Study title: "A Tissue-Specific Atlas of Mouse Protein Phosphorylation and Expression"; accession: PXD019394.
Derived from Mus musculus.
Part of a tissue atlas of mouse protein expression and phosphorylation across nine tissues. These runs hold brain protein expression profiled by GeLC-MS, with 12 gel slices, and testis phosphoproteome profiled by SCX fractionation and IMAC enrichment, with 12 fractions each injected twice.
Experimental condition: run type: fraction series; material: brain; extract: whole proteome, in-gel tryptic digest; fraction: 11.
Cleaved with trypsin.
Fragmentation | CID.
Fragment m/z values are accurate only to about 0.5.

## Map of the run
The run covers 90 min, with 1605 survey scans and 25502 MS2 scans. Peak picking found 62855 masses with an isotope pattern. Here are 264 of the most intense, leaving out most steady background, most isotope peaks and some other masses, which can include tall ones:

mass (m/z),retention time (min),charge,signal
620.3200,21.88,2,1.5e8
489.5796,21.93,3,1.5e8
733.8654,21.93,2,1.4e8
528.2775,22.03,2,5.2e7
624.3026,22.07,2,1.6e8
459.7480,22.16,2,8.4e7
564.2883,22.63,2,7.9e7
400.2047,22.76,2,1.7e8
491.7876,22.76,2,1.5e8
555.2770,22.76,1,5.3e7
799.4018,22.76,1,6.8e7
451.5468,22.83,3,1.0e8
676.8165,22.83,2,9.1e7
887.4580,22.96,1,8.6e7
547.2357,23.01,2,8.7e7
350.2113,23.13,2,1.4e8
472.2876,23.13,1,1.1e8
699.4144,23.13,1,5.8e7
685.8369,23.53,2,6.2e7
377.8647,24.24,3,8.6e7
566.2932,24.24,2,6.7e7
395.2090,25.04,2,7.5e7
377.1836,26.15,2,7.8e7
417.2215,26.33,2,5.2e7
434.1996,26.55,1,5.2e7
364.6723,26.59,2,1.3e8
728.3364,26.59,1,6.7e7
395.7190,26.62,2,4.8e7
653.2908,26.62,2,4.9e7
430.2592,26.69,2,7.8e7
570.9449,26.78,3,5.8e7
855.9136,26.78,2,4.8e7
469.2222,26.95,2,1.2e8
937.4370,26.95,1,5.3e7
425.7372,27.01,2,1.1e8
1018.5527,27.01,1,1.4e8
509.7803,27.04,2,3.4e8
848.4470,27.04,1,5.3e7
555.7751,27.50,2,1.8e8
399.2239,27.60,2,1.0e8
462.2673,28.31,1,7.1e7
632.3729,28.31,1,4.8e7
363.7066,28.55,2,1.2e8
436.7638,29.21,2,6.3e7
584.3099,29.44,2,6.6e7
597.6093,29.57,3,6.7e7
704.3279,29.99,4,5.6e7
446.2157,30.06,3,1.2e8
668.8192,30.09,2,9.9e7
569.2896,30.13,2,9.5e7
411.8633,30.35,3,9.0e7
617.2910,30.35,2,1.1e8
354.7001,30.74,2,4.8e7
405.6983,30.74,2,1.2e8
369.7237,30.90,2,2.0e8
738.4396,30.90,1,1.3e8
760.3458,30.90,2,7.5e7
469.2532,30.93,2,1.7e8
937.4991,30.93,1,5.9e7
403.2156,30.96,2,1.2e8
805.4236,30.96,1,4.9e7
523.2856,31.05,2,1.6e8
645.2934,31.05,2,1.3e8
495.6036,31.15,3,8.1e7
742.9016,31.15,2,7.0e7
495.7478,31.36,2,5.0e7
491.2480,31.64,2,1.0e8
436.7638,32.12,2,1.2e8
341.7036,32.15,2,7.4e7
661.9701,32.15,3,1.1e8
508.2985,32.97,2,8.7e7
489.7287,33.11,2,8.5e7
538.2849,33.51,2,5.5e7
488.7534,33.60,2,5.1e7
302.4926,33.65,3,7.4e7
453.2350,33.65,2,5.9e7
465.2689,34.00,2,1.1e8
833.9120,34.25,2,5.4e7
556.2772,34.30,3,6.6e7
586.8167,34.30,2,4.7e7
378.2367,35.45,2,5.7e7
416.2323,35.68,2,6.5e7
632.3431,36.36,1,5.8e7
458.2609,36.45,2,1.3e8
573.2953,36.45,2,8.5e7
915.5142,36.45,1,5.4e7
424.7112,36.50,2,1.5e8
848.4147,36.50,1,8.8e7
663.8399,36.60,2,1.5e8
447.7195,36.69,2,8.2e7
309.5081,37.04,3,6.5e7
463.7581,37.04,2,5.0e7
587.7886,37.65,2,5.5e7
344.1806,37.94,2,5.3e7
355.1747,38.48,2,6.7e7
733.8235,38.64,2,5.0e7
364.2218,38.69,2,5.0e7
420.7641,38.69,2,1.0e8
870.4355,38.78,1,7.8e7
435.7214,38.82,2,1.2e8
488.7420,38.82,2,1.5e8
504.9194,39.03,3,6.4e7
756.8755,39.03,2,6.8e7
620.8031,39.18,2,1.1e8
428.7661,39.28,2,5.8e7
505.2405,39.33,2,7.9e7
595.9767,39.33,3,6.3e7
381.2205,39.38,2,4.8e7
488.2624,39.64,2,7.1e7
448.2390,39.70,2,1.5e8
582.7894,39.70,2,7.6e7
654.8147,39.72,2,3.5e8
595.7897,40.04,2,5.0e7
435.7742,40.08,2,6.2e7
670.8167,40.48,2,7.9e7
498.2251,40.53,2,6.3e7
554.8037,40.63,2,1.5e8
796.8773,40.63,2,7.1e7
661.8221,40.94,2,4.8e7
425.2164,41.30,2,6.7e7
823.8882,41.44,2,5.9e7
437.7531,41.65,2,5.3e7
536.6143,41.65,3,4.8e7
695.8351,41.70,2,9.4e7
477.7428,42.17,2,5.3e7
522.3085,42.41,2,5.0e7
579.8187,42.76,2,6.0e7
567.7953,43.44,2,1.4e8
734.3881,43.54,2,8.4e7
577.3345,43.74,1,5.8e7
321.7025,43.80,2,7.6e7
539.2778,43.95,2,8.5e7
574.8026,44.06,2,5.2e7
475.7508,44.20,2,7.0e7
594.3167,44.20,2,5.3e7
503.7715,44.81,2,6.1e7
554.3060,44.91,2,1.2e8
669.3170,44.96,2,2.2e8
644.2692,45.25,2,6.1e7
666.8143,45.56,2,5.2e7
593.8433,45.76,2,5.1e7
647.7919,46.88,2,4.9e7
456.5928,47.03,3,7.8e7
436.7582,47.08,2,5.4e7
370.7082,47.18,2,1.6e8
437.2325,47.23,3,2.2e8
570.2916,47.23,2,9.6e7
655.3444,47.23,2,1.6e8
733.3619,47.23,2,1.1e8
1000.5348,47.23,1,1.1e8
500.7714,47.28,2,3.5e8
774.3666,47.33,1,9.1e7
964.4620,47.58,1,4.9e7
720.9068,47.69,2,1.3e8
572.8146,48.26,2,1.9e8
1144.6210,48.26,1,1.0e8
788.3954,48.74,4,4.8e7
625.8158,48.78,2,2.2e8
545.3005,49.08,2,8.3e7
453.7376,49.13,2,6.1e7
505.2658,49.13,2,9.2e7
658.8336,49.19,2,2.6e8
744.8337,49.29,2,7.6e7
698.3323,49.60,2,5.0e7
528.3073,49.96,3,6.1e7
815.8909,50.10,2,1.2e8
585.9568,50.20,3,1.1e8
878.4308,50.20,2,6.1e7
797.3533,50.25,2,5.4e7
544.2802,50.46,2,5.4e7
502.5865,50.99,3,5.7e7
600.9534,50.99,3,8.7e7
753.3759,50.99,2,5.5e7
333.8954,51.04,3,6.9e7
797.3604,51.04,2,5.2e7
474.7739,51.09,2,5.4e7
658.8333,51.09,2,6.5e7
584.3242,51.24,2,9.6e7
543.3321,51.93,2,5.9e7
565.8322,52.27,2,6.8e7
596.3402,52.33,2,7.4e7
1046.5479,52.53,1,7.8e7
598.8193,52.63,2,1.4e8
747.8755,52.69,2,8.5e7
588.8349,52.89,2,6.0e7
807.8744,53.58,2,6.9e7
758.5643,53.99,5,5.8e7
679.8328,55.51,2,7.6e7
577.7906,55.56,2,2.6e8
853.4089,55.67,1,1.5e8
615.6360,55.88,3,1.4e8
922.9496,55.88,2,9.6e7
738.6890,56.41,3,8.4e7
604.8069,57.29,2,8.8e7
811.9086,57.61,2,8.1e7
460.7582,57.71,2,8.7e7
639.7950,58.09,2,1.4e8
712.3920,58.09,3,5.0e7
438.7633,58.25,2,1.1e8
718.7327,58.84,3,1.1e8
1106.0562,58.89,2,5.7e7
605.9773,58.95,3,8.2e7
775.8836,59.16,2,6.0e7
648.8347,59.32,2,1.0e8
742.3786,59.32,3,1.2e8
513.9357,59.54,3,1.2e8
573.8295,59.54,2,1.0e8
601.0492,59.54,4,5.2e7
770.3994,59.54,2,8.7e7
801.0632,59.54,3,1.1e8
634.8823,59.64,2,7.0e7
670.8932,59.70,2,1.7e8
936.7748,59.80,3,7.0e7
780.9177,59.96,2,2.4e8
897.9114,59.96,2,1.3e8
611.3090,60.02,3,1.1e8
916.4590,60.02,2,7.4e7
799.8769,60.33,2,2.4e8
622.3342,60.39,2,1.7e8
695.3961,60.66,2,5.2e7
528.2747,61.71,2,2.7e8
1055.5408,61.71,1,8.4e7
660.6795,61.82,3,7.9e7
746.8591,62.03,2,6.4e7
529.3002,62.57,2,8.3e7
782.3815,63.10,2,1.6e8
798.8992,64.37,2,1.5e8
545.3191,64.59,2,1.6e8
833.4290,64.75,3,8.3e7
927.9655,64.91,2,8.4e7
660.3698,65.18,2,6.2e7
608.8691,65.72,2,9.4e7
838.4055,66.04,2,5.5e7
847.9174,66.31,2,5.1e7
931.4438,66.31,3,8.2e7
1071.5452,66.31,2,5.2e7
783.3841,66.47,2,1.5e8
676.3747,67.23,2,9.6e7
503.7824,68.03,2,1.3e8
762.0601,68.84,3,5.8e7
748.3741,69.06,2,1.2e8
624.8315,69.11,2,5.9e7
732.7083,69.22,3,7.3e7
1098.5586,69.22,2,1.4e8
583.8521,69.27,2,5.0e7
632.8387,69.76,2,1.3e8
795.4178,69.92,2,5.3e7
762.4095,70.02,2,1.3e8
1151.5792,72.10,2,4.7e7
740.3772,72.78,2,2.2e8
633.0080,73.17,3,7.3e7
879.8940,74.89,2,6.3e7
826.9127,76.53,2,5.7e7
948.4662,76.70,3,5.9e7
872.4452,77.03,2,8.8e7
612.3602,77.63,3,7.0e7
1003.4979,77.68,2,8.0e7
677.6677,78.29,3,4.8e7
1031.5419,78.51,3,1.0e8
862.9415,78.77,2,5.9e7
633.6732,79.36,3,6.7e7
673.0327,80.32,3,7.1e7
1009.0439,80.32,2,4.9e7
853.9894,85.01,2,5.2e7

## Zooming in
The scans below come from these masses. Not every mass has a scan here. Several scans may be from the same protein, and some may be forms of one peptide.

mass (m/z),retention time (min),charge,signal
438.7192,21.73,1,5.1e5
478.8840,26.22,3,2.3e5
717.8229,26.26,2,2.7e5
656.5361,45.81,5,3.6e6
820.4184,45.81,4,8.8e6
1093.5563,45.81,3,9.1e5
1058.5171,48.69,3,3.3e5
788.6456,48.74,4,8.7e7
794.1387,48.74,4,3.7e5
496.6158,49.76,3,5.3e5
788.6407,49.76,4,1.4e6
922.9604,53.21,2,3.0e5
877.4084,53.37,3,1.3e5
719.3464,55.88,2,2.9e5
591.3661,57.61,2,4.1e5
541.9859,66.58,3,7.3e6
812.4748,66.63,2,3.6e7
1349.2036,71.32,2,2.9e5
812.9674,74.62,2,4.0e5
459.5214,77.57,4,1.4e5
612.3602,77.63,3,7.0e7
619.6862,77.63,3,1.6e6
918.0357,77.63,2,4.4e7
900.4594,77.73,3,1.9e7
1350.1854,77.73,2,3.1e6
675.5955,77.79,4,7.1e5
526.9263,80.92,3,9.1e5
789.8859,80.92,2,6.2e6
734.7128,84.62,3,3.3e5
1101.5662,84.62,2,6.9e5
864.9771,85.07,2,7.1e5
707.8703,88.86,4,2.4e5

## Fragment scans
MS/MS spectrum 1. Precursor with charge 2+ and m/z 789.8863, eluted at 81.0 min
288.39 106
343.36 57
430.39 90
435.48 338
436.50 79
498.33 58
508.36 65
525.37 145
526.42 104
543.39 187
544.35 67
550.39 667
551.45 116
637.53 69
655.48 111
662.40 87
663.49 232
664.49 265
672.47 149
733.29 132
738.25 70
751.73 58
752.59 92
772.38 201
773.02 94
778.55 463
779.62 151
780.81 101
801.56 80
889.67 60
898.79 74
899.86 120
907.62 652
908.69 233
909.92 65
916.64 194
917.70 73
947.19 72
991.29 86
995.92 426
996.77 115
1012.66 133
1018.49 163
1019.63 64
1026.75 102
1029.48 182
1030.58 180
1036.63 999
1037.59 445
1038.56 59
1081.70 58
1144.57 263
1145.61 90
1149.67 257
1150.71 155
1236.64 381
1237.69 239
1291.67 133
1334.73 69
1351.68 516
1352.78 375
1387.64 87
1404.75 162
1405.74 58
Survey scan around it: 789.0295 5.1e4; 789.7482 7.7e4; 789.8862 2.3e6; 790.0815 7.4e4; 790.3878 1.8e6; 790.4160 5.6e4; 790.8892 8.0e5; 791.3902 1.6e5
Matched peaks: 288.39 -> y2, 343.36 -> b3, 430.39 -> b4, 435.48 -> y3, 436.50 -> y3 13C, 525.37 -> b5-H2O, 543.39 -> b5, 544.35 -> b5 13C, 550.39 -> y4, 551.45 -> y4 13C, 655.48 -> b6-NH3, 663.49 -> y5, 672.47 -> b6, 778.55 -> y6, 779.62 -> y6 13C, 801.56 -> b7, 889.67 -> y7-H2O, 907.62 -> y7, 908.69 -> y7 13C, 1018.49 -> y8-H2O, 1029.48 -> b9, 1036.63 -> y8, 1037.59 -> y8 13C, 1144.57 -> b10, 1145.61 -> b10 13C, 1149.67 -> y9, 1150.71 -> y9 13C, 1236.64 -> y10, 1237.69 -> y10 13C, 1291.67 -> b11, 1334.73 -> y11-NH3, 1351.68 -> y11, 1352.78 -> y11 13C, 1387.64 -> b12-NH3, 1404.75 -> b12, 1405.74 -> b12 13C
Rank 1: NLDSLEEDLDFLR [99%]
Protein: Prefoldin subunit 3 (Vbp1, P61759)

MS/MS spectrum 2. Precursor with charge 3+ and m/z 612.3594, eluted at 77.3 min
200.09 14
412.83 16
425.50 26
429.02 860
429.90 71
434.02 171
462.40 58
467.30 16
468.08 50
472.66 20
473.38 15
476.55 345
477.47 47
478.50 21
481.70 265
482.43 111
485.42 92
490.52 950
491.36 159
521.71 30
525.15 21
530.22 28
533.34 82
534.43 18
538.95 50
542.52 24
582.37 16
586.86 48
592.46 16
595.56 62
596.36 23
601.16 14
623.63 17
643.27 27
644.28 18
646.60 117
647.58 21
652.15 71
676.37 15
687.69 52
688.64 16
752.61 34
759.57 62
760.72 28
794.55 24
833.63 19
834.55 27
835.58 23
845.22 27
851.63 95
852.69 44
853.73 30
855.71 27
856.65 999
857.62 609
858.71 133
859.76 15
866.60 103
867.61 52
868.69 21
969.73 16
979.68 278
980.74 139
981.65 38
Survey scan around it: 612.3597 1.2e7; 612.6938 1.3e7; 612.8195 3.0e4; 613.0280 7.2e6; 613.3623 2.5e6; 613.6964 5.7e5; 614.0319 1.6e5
Matched peaks: 429.02 -> y8^2, 434.02 -> b9^2, 462.40 -> y4, 476.55 -> y9-H2O^2, 481.70 -> b10-H2O^2 or b10-NH3^2, 485.42 -> b5 or y9^2, 490.52 -> b10^2, 533.34 -> y5, 534.43 -> y5 13C, 538.95 -> b11^2, 595.56 -> b12^2, 646.60 -> y6, 652.15 -> b13^2, 687.69 -> b14^2, 759.57 -> y7, 760.72 -> y7 13C, 794.55 -> b16^2, 856.65 -> y8, 857.62 -> y8 13C, 866.60 -> b9, 867.61 -> b9 13C, 969.73 -> y9, 979.68 -> b10, 980.74 -> b10 13C
Rank 1: KEGGLGPLNIPLLADVTK [99%]
Protein: Peroxiredoxin-2 (Prdx2, Q61171)

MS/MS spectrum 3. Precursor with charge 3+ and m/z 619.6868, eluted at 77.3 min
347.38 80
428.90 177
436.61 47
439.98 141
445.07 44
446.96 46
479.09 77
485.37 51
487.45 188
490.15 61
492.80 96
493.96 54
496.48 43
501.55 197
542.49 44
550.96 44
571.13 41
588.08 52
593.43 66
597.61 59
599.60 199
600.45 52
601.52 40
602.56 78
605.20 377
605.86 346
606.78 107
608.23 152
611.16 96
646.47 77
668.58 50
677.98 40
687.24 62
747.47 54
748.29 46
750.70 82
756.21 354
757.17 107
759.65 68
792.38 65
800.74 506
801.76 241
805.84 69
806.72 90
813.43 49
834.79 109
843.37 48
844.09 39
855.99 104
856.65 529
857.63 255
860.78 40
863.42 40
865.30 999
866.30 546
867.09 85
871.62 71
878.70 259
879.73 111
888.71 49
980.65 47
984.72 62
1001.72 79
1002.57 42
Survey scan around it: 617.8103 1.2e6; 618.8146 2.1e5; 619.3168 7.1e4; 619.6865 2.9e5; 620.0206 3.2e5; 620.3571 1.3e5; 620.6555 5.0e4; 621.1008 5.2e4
Matched peaks: -
Rank 1: unknown

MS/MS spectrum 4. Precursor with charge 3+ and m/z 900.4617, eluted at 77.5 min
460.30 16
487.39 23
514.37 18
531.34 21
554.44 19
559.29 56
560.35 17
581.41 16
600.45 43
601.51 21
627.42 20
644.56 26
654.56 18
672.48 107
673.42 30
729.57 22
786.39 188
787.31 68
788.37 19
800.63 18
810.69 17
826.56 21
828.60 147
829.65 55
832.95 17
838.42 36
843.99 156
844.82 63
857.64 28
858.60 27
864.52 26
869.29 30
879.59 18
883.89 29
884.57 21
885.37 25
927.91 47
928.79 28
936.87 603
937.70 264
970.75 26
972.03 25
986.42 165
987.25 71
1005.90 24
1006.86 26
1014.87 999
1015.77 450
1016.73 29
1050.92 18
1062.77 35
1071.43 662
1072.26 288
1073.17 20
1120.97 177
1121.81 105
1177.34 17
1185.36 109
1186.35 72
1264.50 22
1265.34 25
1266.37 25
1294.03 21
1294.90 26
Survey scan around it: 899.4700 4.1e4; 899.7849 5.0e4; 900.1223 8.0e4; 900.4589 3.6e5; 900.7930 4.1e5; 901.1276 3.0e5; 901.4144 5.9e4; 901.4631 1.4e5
Matched peaks: 460.30 -> b4, 487.39 -> y4, 559.29 -> b5, 560.35 -> b5 13C, 600.45 -> y5, 601.51 -> y5 13C, 672.48 -> b6, 673.42 -> b6 13C, 729.57 -> b7, 786.39 -> y6 or y13^2, 828.60 -> b8, 829.65 -> b8 13C, 857.64 -> y7, 936.87 -> y16^2, 970.75 -> y8, 986.42 -> y17^2, 1014.87 -> y18^2, 1071.43 -> y19^2, 1120.97 -> y20^2, 1185.36 -> y21^2, 1265.34 -> y22^2, 1294.03 -> y23^2
Rank 1: LGC(+57.02)EVLGVSVDSQFTHLAWINTPR [99%]
Protein: Peroxiredoxin-2 (Prdx2, Q61171)

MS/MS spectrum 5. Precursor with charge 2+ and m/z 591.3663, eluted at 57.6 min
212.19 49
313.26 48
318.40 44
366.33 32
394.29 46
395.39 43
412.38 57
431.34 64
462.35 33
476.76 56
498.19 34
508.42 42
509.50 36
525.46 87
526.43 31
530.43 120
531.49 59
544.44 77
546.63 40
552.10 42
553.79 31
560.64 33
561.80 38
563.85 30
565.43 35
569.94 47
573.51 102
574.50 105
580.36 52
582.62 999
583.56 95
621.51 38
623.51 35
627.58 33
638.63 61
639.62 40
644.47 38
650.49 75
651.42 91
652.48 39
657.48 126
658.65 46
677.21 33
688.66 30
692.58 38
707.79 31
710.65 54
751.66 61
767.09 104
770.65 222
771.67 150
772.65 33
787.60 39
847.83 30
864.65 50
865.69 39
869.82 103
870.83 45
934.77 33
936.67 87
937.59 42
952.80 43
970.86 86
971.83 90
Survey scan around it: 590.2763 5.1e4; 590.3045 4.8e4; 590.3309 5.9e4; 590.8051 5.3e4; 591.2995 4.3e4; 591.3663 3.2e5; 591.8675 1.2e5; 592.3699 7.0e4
Matched peaks: 212.19 -> b2, 313.26 -> b3, 318.40 -> y3, 394.29 -> b4-H2O, 412.38 -> b4, 431.34 -> y4, 508.42 -> b5-NH3, 525.46 -> b5, 526.43 -> b5 13C, 544.44 -> y5, 582.62 -> parent-H2O^2, 621.51 -> b6-NH3, 638.63 -> b6, 657.48 -> y6, 658.65 -> y6 13C, 751.66 -> b7, 770.65 -> y7, 864.65 -> b8, 869.82 -> y8, 870.83 -> y8 13C, 952.80 -> y9-H2O, 970.86 -> y9
Rank 1: PNTVIILIGNK [99%]
Protein: Ras-related protein Rab-14 (Rab14, Q91V41)

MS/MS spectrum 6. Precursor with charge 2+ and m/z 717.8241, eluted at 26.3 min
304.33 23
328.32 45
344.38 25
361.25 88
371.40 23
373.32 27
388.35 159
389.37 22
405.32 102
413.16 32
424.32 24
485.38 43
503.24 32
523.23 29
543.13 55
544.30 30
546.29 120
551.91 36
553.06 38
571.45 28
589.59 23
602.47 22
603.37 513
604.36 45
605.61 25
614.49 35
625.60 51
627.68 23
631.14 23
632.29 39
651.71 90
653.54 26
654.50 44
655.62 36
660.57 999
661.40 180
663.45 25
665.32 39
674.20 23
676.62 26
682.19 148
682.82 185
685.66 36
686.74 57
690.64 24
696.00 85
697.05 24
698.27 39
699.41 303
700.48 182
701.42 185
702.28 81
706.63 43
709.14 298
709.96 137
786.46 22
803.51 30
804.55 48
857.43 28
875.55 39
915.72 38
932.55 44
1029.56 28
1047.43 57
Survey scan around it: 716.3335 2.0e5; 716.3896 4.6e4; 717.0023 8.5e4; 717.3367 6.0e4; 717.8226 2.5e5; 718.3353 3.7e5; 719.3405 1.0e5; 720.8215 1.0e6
Matched peaks: 371.40 -> y3-NH3, 388.35 -> y3, 389.37 -> y3 13C, 632.29 -> b6, 660.57 -> y13^2, 709.14 -> parent-H2O^2, 803.51 -> y8, 804.55 -> b8, 857.43 -> b9-H2O, 875.55 -> b9, 1029.56 -> b11-H2O, 1047.43 -> b11
Rank 1: DGC(+57.02)GLETAAGN(+0.98)GRR [99%]
Protein: Prefoldin subunit 3 (Vbp1, P61759)

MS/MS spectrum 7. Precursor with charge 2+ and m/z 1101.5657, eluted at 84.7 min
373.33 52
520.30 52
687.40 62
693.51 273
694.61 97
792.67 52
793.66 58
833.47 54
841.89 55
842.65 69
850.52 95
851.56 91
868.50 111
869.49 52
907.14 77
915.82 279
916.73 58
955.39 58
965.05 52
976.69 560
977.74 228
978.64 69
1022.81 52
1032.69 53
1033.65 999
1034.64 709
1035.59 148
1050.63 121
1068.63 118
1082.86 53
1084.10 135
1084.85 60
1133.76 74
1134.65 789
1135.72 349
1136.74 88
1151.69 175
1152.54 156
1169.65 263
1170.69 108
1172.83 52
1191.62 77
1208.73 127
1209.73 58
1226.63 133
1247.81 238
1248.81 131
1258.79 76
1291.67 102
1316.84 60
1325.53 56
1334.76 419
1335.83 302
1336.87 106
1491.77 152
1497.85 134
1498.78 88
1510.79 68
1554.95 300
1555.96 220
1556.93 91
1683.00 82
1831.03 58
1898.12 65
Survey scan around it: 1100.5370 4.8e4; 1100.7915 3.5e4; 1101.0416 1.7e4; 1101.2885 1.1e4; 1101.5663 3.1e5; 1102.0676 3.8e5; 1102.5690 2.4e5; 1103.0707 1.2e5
Matched peaks: 373.33 -> b3, 520.30 -> b4, 687.40 -> b6-H2O, 693.51 -> y5, 694.61 -> y5 13C, 792.67 -> y6, 841.89 -> y15^2, 850.52 -> b7-H2O, 868.50 -> b7, 869.49 -> b7 13C, 915.82 -> y16^2, 955.39 -> b8, 965.05 -> y17^2, 976.69 -> y8, 977.74 -> y8 13C, 1033.65 -> y9, 1034.64 -> y9 13C, 1050.63 -> b9-H2O, 1068.63 -> b9, 1134.65 -> y10, 1135.72 -> y10 13C, 1151.69 -> b10-H2O, 1152.54 -> b10-H2O 13C, 1169.65 -> b10, 1170.69 -> b10 13C, 1208.73 -> b11-H2O, 1226.63 -> b11, 1247.81 -> y11, 1248.81 -> y11 13C, 1316.84 -> y12-H2O, 1334.76 -> y12, 1335.83 -> y12 13C, 1491.77 -> b14-H2O, 1497.85 -> y13, 1498.78 -> y13 13C, 1554.95 -> y14, 1555.96 -> y14 13C, 1683.00 -> y15, 1898.12 -> b17-NH3
Rank 1: SWVFQGYSLTGPSVYELIR [99%]
Protein: Glutamine amidotransferase-like class 1 domain-containing protein 1 (Gatd1, Q8BFQ8)

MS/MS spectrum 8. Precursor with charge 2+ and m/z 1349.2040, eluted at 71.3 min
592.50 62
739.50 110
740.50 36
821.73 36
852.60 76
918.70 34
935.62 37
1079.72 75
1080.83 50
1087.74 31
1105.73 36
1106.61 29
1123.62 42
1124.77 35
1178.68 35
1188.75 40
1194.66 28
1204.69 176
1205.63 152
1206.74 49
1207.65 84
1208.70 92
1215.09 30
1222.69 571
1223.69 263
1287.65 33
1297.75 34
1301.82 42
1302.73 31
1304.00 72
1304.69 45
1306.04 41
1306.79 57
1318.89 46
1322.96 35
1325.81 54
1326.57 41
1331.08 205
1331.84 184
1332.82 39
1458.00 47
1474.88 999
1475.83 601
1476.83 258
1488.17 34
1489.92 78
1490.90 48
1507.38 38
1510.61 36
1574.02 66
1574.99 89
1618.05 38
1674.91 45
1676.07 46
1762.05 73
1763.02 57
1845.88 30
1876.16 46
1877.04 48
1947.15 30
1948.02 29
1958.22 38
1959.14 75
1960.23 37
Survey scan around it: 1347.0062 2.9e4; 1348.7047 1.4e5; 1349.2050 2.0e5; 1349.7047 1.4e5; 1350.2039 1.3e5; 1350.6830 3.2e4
Matched peaks: 592.50 -> y5, 739.50 -> y6, 740.50 -> y6 13C, 852.60 -> y7, 918.70 -> b9-NH3, 935.62 -> b9, 1079.72 -> y9, 1080.83 -> y9 13C, 1105.73 -> b11-H2O, 1204.69 -> b12-H2O, 1205.63 -> b12-H2O 13C, 1207.65 -> y10, 1222.69 -> b12, 1223.69 -> b12 13C, 1301.82 -> b13-H2O, 1306.79 -> y11, 1474.88 -> y13, 1475.83 -> y13 13C, 1489.92 -> b15, 1490.90 -> b15 13C, 1574.02 -> y14, 1618.05 -> b16, 1762.05 -> y16, 1763.02 -> y16 13C, 1876.16 -> y17, 1877.04 -> y17 13C, 1947.15 -> y18, 1948.02 -> y18 13C, 1958.22 -> b19
Rank 1: HLVTGQNANSTVPAVQNLLFLC(+57.02)GSR with an M+1 precursor [98%]
Protein: Glutamine amidotransferase-like class 1 domain-containing protein 1 (Gatd1, Q8BFQ8)

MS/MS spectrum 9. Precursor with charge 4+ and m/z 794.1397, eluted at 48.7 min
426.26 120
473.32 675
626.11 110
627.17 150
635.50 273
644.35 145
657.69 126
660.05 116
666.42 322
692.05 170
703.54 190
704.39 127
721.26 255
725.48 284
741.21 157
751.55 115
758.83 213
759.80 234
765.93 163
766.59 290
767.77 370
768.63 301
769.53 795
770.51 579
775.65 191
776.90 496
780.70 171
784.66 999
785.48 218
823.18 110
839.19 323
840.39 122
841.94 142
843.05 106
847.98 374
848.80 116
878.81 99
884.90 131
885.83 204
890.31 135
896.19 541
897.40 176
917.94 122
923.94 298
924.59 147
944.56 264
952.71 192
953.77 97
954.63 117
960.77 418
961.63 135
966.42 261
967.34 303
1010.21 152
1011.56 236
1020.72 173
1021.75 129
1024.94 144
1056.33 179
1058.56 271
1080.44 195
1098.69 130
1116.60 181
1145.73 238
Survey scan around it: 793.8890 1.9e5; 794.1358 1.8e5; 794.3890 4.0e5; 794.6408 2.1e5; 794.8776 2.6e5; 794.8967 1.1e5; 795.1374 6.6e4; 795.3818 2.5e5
Matched peaks: 660.05 -> y13^2, 703.54 -> y14^2, 767.77 -> y15^2, 769.53 -> y8, 839.19 -> y17^2, 884.90 -> b16^2, 896.19 -> y18^2
Rank 1: IYQNIQDGSLDLDAAESGVQHKPSAPQGGR, carrying a sodium ion in place of a proton (+21.982 Da) at an undetermined site [90%]
Protein: Ras-related protein Rab-14 (Rab14, Q91V41) (or a close relative)

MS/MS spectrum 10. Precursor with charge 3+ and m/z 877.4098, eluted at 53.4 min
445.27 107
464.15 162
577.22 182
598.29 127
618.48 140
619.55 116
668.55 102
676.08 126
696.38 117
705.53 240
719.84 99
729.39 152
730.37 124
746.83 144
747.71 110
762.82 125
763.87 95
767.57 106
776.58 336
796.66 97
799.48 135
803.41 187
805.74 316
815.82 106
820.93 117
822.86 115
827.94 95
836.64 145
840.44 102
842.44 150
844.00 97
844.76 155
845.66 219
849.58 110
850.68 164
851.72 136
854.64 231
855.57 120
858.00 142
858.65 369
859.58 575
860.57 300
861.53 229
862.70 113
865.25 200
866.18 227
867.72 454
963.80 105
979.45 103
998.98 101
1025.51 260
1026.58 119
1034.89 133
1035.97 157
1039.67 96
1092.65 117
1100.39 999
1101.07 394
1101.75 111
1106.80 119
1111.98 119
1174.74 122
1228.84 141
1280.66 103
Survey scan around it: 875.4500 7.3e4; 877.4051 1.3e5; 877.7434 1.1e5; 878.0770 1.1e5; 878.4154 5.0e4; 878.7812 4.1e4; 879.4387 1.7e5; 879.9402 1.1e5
Matched peaks: 676.08 -> b13^2, 705.53 -> y6, 776.58 -> y21^3, 805.74 -> y22^3, 859.58 -> a8, 865.25 -> y7, 963.80 -> b18^2, 998.98 -> b19^2, 1025.51 -> y8, 1026.58 -> y8 13C, 1039.67 -> b10-H2O, 1100.39 -> y20^2, 1106.80 -> b21^2, 1228.84 -> b23^2, 1280.66 -> y11
Rank 1: SESKPIC(+71.04)AIGHGVAALC(+57.02)C(+57.02)ATNEDR [30%]
Protein: Glutamine amidotransferase-like class 1 domain-containing protein 1 (Gatd1, Q8BFQ8), if the peptide is right

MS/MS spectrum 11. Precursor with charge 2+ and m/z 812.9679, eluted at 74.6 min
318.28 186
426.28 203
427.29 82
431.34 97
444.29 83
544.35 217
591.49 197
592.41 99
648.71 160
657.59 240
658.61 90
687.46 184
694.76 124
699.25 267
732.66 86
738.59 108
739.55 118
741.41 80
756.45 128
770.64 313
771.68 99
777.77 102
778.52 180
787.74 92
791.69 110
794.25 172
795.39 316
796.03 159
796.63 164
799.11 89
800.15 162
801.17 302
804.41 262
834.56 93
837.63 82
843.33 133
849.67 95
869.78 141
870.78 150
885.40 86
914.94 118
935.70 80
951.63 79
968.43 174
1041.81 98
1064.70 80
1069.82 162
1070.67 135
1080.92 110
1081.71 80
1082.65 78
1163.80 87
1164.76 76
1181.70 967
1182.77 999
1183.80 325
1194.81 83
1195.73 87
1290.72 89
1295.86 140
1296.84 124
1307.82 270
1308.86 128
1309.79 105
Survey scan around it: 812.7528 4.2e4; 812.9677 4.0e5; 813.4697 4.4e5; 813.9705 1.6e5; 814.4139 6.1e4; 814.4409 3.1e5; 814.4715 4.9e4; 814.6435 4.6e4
Compared with scan 5, this peptide measures about 443.20 Da heavier. Recurring here: that scan's y3, y4, y5, y6, y7 and y8. Shifted by that mass: that scan's b3 to 756.45 (b7 here), b5 to 968.43 (b9 here), b7 to 1194.81 (b11 here), b8 to 1307.82 (b12 here).
Matched peaks: 318.28 -> y3, 426.28 -> b4-H2O, 431.34 -> y4, 444.29 -> b4, 544.35 -> y5, 591.49 -> y11^2, 657.59 -> y6, 658.61 -> y6 13C, 756.45 -> b7, 770.64 -> y7, 771.68 -> y7 13C, 837.63 -> b8-H2O, 869.78 -> y8, 951.63 -> b9-NH3, 968.43 -> b9, 1064.70 -> b10-NH3, 1163.80 -> y11-H2O, 1181.70 -> y11, 1194.81 -> b11, 1290.72 -> b12-NH3, 1307.82 -> b12, 1308.86 -> b12 13C
Rank 1: NLTN(+0.98)PNTVIILIGNK [80%]; else N(+0.98)LTNPNTVIILIGNK [15%]
Localization is not certain.
Protein: Ras-related protein Rab-14 (Rab14, Q91V41)

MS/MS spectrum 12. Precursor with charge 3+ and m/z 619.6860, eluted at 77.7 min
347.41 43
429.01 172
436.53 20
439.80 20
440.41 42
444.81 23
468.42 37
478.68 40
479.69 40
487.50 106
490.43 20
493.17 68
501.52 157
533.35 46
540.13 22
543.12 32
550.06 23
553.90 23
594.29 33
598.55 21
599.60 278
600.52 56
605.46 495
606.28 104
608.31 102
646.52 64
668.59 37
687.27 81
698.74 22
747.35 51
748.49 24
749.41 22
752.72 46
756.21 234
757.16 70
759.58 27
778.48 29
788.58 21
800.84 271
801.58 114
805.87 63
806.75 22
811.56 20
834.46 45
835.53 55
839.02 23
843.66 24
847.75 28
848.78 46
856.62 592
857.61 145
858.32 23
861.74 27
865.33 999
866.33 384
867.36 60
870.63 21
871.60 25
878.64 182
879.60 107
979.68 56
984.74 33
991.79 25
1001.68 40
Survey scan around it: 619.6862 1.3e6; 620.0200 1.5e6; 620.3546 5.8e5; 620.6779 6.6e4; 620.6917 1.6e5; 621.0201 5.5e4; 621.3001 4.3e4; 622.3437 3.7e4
Matched peaks: -
Rank 1: unknown

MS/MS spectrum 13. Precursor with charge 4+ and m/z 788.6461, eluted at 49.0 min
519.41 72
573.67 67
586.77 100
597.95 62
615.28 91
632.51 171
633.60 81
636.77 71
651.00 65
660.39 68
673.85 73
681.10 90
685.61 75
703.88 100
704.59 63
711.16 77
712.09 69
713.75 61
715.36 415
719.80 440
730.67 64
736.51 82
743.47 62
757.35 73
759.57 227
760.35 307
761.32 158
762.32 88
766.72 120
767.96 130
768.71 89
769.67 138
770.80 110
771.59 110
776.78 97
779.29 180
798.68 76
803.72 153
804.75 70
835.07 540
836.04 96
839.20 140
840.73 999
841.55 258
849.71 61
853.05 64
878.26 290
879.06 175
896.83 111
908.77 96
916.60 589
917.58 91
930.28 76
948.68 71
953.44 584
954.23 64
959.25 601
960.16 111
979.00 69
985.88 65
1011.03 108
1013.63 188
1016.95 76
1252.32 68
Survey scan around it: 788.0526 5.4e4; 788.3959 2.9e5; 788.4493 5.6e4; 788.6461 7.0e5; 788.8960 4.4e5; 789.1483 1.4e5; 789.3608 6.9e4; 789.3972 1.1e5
Matched peaks: 519.41 -> b4, 632.51 -> b5, 633.60 -> b5 13C, 743.47 -> b6-NH3, 760.35 -> b6, 761.32 -> b6 13C, 767.96 -> y15^2, 769.67 -> y8, 803.72 -> y16^2, 839.20 -> y17^2, 840.73 -> y25^3, 916.60 -> y27^3, 959.25 -> y28^3, 1013.63 -> y29^3
Rank 1: IYQNIQDGSLDLNAAESGVQHKPSAPQGGR with an M+1 precursor [60%]; else IYQNIQDGSLDLNAAESGVQ(+0.98)HKPSAPQGGR [15%]; else IYQNIQDGSLDLN(+0.98)AAESGVQHKPSAPQGGR [5%]
Protein: Ras-related protein Rab-14 (Rab14, Q91V41), if the peptide is right

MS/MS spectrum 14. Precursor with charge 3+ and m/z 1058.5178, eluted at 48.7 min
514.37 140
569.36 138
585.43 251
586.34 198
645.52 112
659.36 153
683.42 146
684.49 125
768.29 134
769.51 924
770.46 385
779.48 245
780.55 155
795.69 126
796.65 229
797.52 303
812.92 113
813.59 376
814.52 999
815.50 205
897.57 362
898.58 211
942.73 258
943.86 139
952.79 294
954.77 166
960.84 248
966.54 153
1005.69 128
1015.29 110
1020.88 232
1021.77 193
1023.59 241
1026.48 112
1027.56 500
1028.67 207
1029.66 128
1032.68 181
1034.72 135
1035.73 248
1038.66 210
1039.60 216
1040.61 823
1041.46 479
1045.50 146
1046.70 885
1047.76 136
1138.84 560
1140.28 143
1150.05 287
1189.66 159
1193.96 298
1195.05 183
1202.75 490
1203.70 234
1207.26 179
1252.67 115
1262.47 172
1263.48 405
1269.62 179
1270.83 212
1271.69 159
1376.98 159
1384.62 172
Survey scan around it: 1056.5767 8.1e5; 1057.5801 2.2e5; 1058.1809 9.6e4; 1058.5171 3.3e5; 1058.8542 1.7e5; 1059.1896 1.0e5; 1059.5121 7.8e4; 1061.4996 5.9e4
Matched peaks: 514.37 -> y5, 585.43 -> y6, 768.29 -> y15^2, 769.51 -> y8, 770.46 -> y8 13C, 897.57 -> y9, 898.58 -> y9 13C, 1023.59 -> b9-H2O, 1034.72 -> y10, 1138.84 -> b21^2 or y23^2, 1252.67 -> b11-NH3, 1269.62 -> b11
Rank 1: IYQNIQDGSLDLDAAESGVQHKPSAPQGGR, carrying a sodium ion in place of a proton (+21.982 Da) at an undetermined site [40%]
Protein: Ras-related protein Rab-14 (Rab14, Q91V41) (or a close relative), if the peptide is right

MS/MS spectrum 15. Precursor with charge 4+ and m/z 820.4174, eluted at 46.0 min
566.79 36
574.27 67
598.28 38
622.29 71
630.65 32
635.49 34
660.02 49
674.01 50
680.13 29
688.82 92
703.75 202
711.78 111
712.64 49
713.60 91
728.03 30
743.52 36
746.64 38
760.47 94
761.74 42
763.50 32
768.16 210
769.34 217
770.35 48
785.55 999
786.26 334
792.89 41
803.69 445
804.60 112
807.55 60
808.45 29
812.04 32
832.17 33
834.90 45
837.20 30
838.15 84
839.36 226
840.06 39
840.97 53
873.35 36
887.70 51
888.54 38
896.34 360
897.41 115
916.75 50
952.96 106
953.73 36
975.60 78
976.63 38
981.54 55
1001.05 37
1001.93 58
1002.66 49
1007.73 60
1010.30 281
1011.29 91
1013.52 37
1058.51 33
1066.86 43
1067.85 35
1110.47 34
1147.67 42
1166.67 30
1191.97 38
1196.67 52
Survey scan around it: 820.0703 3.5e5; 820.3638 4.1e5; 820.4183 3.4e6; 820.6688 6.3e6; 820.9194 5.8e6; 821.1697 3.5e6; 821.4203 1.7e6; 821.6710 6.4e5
Matched peaks: 688.82 -> b12^2, 760.47 -> b6, 768.16 -> y15^2, 769.34 -> y8, 770.35 -> y8 13C, 803.69 -> y16^2, 839.36 -> y17^2, 896.34 -> y18^2, 952.96 -> y19^2 or y28-H2O^3, 1010.30 -> y20^2, 1147.67 -> b10
Rank 1: KIYQNIQDGSLDLNAAESGVQHKPSAPQGGR [99%]
Protein: Ras-related protein Rab-14 (Rab14, Q91V41)

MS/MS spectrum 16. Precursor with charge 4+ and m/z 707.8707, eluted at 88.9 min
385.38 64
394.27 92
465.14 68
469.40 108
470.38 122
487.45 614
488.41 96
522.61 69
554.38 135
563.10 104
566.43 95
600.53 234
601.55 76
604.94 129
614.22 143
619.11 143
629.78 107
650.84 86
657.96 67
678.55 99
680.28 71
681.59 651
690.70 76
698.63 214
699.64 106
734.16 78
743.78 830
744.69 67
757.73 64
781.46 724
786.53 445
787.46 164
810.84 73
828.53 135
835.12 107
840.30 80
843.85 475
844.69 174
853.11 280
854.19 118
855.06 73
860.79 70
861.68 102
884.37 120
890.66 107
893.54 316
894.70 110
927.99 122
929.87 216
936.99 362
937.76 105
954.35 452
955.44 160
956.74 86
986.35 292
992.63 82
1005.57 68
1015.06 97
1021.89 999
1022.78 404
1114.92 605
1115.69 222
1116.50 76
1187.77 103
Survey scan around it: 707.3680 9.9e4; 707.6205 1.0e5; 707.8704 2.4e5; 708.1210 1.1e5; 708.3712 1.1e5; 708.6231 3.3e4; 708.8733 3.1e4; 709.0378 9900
Relative to scan 4, the neutral mass is about 129.09 Da heavier. Shared peaks include that scan's y4, y5, y16^2 and y18^2.
Matched peaks: 469.40 -> y4-H2O, 487.45 -> y4, 488.41 -> y4 13C, 522.61 -> b10^2, 600.53 -> y5, 601.55 -> y5 13C, 604.94 -> y10^2, 629.78 -> b12^2, 678.55 -> y11^2, 734.16 -> y12-H2O^2, 786.53 -> y6, 787.46 -> y6 13C, 843.85 -> y14^2, 861.68 -> b16^2, 893.54 -> y15^2, 936.99 -> y16^2, 956.74 -> b9, 1015.06 -> y18^2, 1021.89 -> b19^2
Rank 1: KLGC(+57.02)EVLGVSVDSQ(+0.98)FTHLAWINTPR [80%]
Protein: Peroxiredoxin-2 (Prdx2, Q61171), if the peptide is right

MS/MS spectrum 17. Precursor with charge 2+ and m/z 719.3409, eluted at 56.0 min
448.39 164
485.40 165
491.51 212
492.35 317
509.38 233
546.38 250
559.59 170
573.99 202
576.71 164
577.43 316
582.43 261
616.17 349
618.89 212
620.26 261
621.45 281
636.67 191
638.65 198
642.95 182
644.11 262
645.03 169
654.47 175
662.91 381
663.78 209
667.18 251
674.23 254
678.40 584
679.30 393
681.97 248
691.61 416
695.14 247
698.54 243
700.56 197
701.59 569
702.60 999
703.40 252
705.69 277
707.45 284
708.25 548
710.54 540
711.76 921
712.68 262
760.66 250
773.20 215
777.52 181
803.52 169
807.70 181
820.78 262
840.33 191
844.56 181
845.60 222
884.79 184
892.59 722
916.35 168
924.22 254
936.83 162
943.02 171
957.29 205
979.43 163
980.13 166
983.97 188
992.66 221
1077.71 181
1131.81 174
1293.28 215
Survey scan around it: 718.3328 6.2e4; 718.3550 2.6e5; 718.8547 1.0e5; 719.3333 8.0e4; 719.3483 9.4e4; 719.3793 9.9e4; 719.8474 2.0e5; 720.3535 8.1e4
Matched peaks: 448.39 -> y4, 546.38 -> b5, 577.43 -> y5, 678.40 -> y6, 710.54 -> parent-H2O^2, 760.66 -> b7, 777.52 -> y7, 892.59 -> y8, 1077.71 -> b10
Rank 1: AIDFVDVTESN(+0.98)AR [80%]
Protein: Glutamine amidotransferase-like class 1 domain-containing protein 1 (Gatd1, Q8BFQ8), if the peptide is right

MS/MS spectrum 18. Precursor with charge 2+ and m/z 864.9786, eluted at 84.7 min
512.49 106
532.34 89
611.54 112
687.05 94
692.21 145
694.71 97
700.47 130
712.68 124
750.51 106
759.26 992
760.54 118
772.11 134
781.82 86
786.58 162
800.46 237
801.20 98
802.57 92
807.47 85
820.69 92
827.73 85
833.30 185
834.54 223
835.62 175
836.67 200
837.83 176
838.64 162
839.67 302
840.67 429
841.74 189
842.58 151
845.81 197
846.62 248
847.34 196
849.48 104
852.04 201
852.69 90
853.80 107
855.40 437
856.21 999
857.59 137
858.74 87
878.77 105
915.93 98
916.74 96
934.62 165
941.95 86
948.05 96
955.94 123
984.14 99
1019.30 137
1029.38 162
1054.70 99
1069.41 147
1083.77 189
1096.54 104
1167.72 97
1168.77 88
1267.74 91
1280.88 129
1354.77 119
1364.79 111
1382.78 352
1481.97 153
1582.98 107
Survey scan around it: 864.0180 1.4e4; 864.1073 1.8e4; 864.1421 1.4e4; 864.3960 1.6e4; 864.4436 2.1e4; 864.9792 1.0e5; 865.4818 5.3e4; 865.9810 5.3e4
Matched peaks: -
Rank 1: no reliable match

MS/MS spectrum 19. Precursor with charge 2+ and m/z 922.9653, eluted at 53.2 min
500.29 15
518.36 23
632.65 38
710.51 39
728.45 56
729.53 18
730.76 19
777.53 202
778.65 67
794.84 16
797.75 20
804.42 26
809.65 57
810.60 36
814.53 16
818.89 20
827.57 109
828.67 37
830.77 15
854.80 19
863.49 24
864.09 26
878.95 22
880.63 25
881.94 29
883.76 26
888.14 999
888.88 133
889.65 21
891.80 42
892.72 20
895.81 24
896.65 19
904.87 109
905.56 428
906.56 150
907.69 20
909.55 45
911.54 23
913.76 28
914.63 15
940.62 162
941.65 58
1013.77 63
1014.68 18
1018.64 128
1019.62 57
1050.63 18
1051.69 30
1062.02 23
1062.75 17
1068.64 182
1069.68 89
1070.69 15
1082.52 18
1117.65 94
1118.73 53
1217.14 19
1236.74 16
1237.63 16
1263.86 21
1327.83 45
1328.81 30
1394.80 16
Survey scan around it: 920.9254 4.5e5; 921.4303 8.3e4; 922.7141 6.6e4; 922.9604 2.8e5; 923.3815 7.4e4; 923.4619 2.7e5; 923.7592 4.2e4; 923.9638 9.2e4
Matched peaks: 518.36 -> b5, 710.51 -> b7-H2O, 728.45 -> b7, 729.53 -> b7 13C, 777.53 -> y8, 778.65 -> y8 13C, 809.65 -> b8-H2O, 810.60 -> b8-H2O 13C, 827.57 -> b8, 828.67 -> b8 13C, 905.56 -> y9, 906.56 -> y9 13C, 940.62 -> b9, 941.65 -> b9 13C, 1018.64 -> y10, 1019.62 -> y10 13C, 1050.63 -> b10-H2O, 1051.69 -> b10-NH3, 1068.64 -> b10, 1069.68 -> b10 13C, 1117.65 -> y11, 1118.73 -> y11 13C, 1236.74 -> b12, 1327.83 -> y13, 1328.81 -> y13 13C, 1394.80 -> b14
Rank 1: EATDTPIVIQPASATETT [90%]
Protein: DnaJ homolog subfamily C member 5 (Dnajc5, P60904)

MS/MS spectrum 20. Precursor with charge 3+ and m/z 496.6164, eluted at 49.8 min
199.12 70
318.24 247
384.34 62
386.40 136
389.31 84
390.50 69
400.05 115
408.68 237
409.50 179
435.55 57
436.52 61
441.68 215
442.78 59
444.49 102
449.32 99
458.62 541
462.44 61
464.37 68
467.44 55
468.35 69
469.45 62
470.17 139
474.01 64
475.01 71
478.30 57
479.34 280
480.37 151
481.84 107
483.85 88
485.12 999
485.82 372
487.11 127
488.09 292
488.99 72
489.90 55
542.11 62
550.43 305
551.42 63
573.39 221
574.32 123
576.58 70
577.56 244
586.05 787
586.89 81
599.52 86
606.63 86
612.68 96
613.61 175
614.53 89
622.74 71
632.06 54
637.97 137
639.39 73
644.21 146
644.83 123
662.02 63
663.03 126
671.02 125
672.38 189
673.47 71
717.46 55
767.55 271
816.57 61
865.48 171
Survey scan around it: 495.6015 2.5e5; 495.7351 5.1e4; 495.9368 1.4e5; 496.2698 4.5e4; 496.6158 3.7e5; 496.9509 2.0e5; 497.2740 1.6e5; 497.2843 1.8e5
Matched peaks: 318.24 -> y3, 386.40 -> y8^2, 389.31 -> y4, 408.68 -> b8^2, 449.32 -> b9-H2O^2, 458.62 -> b9^2, 550.43 -> b11^2, 573.39 -> y6, 586.05 -> b12^2, 672.38 -> y7, 673.47 -> y7 13C, 717.46 -> b7, 816.57 -> b8
Rank 1: QHGPPSIVVAIAGNK [99%]
Protein: Ras-related protein Rab-22A (Rab22a, P35285)

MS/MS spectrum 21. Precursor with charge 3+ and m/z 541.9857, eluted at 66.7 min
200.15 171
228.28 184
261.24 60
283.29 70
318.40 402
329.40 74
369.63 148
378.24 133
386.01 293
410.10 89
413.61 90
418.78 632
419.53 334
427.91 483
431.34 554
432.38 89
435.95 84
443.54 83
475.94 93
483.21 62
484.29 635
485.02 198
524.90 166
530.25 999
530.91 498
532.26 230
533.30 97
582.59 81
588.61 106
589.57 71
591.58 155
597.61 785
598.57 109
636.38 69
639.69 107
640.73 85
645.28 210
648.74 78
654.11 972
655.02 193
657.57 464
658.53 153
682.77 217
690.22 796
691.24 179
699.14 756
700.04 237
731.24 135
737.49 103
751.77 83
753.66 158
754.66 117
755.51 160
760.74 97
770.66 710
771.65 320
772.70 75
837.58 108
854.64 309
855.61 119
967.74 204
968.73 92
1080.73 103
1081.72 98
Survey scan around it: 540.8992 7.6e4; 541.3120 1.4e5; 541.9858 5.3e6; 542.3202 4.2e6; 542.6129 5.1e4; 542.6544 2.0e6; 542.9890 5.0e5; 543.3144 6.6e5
Against scan 5, this peptide measures about 442.22 Da heavier. Shared peaks include scan 5's y3, y4, y6 and y7. Shifted by that mass: scan 5's b4 to 854.64 (b8 here), b5 to 967.74 (b9 here), b6 to 1080.73 (b10 here).
Matched peaks: 200.15 -> a2, 228.28 -> b2, 261.24 -> y2, 318.40 -> y3, 378.24 -> b7^2, 386.01 -> y7^2, 418.78 -> b8-H2O^2, 427.91 -> b8^2, 431.34 -> y4, 432.38 -> y4 13C, 443.54 -> b4, 484.29 -> b9^2, 588.61 -> b11-H2O^2, 591.58 -> y11^2, 597.61 -> b11^2, 636.38 -> b6-H2O, 639.69 -> y12-H2O^2 or y6-H2O, 648.74 -> y12^2, 654.11 -> b12^2, 657.57 -> y6, 658.53 -> y6 13C, 682.77 -> b13^2, 699.14 -> y13^2, 737.49 -> b7-H2O, 755.51 -> b7 or y14^2, 770.66 -> y7, 771.65 -> y7 13C, 854.64 -> b8, 855.61 -> b8 13C, 967.74 -> b9, 968.73 -> b9 13C, 1080.73 -> b10
Rank 1: NLTNPNTVIILIGNK [99%]
Protein: Ras-related protein Rab-14 (Rab14, Q91V41)

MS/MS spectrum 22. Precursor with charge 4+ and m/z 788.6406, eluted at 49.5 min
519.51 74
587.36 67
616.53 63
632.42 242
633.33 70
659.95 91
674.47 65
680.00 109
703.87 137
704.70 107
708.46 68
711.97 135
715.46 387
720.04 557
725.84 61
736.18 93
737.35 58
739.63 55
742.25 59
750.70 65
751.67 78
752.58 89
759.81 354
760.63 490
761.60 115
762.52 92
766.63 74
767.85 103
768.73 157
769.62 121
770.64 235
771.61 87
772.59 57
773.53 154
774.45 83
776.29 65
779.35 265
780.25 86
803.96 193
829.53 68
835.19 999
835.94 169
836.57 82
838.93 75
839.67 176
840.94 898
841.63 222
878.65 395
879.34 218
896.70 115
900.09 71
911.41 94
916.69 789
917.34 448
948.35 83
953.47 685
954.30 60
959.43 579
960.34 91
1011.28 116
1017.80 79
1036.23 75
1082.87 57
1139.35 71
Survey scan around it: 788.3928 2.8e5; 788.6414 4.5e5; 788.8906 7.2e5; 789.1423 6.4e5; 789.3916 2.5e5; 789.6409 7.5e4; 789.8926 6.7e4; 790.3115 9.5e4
Against scan 15, this peptide measures about 127.11 Da lighter. Shared peaks include that scan's y16^2, y17^2 and y18^2.
Matched peaks: 519.51 -> b4, 632.42 -> b5, 633.33 -> b5 13C, 711.97 -> y21^3, 752.58 -> y8-NH3, 760.63 -> b6, 761.60 -> b6 13C, 768.73 -> y15^2, 803.96 -> y16^2, 839.67 -> y17^2, 840.94 -> y25^3, 878.65 -> y26^3, 896.70 -> y18^2, 917.34 -> b17^2, 953.47 -> y19^2, 959.43 -> y28^3, 1139.35 -> y23^2
Rank 1: IYQNIQDGSLDLNAAESGVQ(+0.98)HKPSAPQGGR [55%]; else IYQNIQDGSLDLNAAESGVQHKPSAPQ(+0.98)GGR [30%]
Localization is not certain.
Protein: Ras-related protein Rab-14 (Rab14, Q91V41)

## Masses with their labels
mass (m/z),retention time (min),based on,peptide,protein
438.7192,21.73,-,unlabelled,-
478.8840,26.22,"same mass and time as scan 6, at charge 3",DGC(+57.02)GLETAAGN(+0.98)GRR,Vbp1
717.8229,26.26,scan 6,DGC(+57.02)GLETAAGN(+0.98)GRR,Vbp1
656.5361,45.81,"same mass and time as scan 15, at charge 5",KIYQNIQDGSLDLNAAESGVQHKPSAPQGGR,Rab14
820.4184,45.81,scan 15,KIYQNIQDGSLDLNAAESGVQHKPSAPQGGR,Rab14
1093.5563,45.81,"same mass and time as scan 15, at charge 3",KIYQNIQDGSLDLNAAESGVQHKPSAPQGGR,Rab14
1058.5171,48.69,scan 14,IYQNIQDGSLDLDAAESGVQHKPSAPQGGR with a sodium ion in place of a proton (+21.982 Da) (unlocalised) (only a guess),"Rab14 (or a close relative), if the peptide is right"
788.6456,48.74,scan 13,IYQNIQDGSLDLNAAESGVQHKPSAPQGGR with an M+1 precursor (uncertain),"Rab14, if the peptide is right"
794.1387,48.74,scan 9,"IYQNIQDGSLDLDAAESGVQHKPSAPQGGR, carrying a sodium ion in place of a proton (+21.982 Da) at an undetermined site",Rab14 (or a close relative)
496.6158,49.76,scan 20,QHGPPSIVVAIAGNK,Rab22a
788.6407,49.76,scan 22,IYQNIQDGSLDLNAAESGVQ(+0.98)HKPSAPQGGR (site uncertain),Rab14
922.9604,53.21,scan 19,EATDTPIVIQPASATETT,Dnajc5
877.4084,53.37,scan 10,SESKPIC(+71.04)AIGHGVAALC(+57.02)C(+57.02)ATNEDR (only a guess),"Gatd1, if the peptide is right"
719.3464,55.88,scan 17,AIDFVDVTESN(+0.98)AR (uncertain),"Gatd1, if the peptide is right"
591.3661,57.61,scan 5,PNTVIILIGNK,Rab14
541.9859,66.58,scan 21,NLTNPNTVIILIGNK,Rab14
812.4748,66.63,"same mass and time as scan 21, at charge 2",NLTNPNTVIILIGNK,Rab14
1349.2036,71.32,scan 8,HLVTGQNANSTVPAVQNLLFLC(+57.02)GSR with an M+1 precursor,Gatd1
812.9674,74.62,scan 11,NLTN(+0.98)PNTVIILIGNK (site uncertain),Rab14
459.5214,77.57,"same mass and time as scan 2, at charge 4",KEGGLGPLNIPLLADVTK,Prdx2
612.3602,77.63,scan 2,KEGGLGPLNIPLLADVTK,Prdx2
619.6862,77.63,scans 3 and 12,unlabelled,-
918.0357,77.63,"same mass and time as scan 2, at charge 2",KEGGLGPLNIPLLADVTK,Prdx2
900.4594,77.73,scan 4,LGC(+57.02)EVLGVSVDSQFTHLAWINTPR,Prdx2
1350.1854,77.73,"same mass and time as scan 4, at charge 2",LGC(+57.02)EVLGVSVDSQFTHLAWINTPR,Prdx2
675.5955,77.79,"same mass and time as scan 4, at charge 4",LGC(+57.02)EVLGVSVDSQFTHLAWINTPR,Prdx2
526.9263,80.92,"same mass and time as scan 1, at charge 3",NLDSLEEDLDFLR,Vbp1
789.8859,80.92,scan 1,NLDSLEEDLDFLR,Vbp1
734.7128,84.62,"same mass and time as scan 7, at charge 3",SWVFQGYSLTGPSVYELIR,Gatd1
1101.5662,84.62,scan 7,SWVFQGYSLTGPSVYELIR,Gatd1
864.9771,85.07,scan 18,unlabelled,-
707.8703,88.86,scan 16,KLGC(+57.02)EVLGVSVDSQ(+0.98)FTHLAWINTPR (uncertain),"Prdx2, if the peptide is right"

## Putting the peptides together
- Scans 1 and 6: 2 peptides of Prefoldin subunit 3 (Vbp1, P61759). These scans cover residues 6-19 and 153-165 of its 196 residues.
- Scans 2 and 4: 2 peptides of Peroxiredoxin-2 (Prdx2, Q61171). These scans cover residues 68-109 of its 198 residues. Scan 16 may belong here too.
- Scans 5, 9, 11, 15, 21 and 22: 5 peptides of Ras-related protein Rab-14 (Rab14, Q91V41). These scans cover residues 111-125 and 171-201 of its 215 residues. 1 of the peptides could also come from a close relative. Scans 13 and 14 may belong here too.
- Scans 7 and 8: 2 peptides of Glutamine amidotransferase-like class 1 domain-containing protein 1 (Gatd1, Q8BFQ8). These scans cover residues 140-158 and 195-219 of its 220 residues. Scans 10 and 17 may belong here too.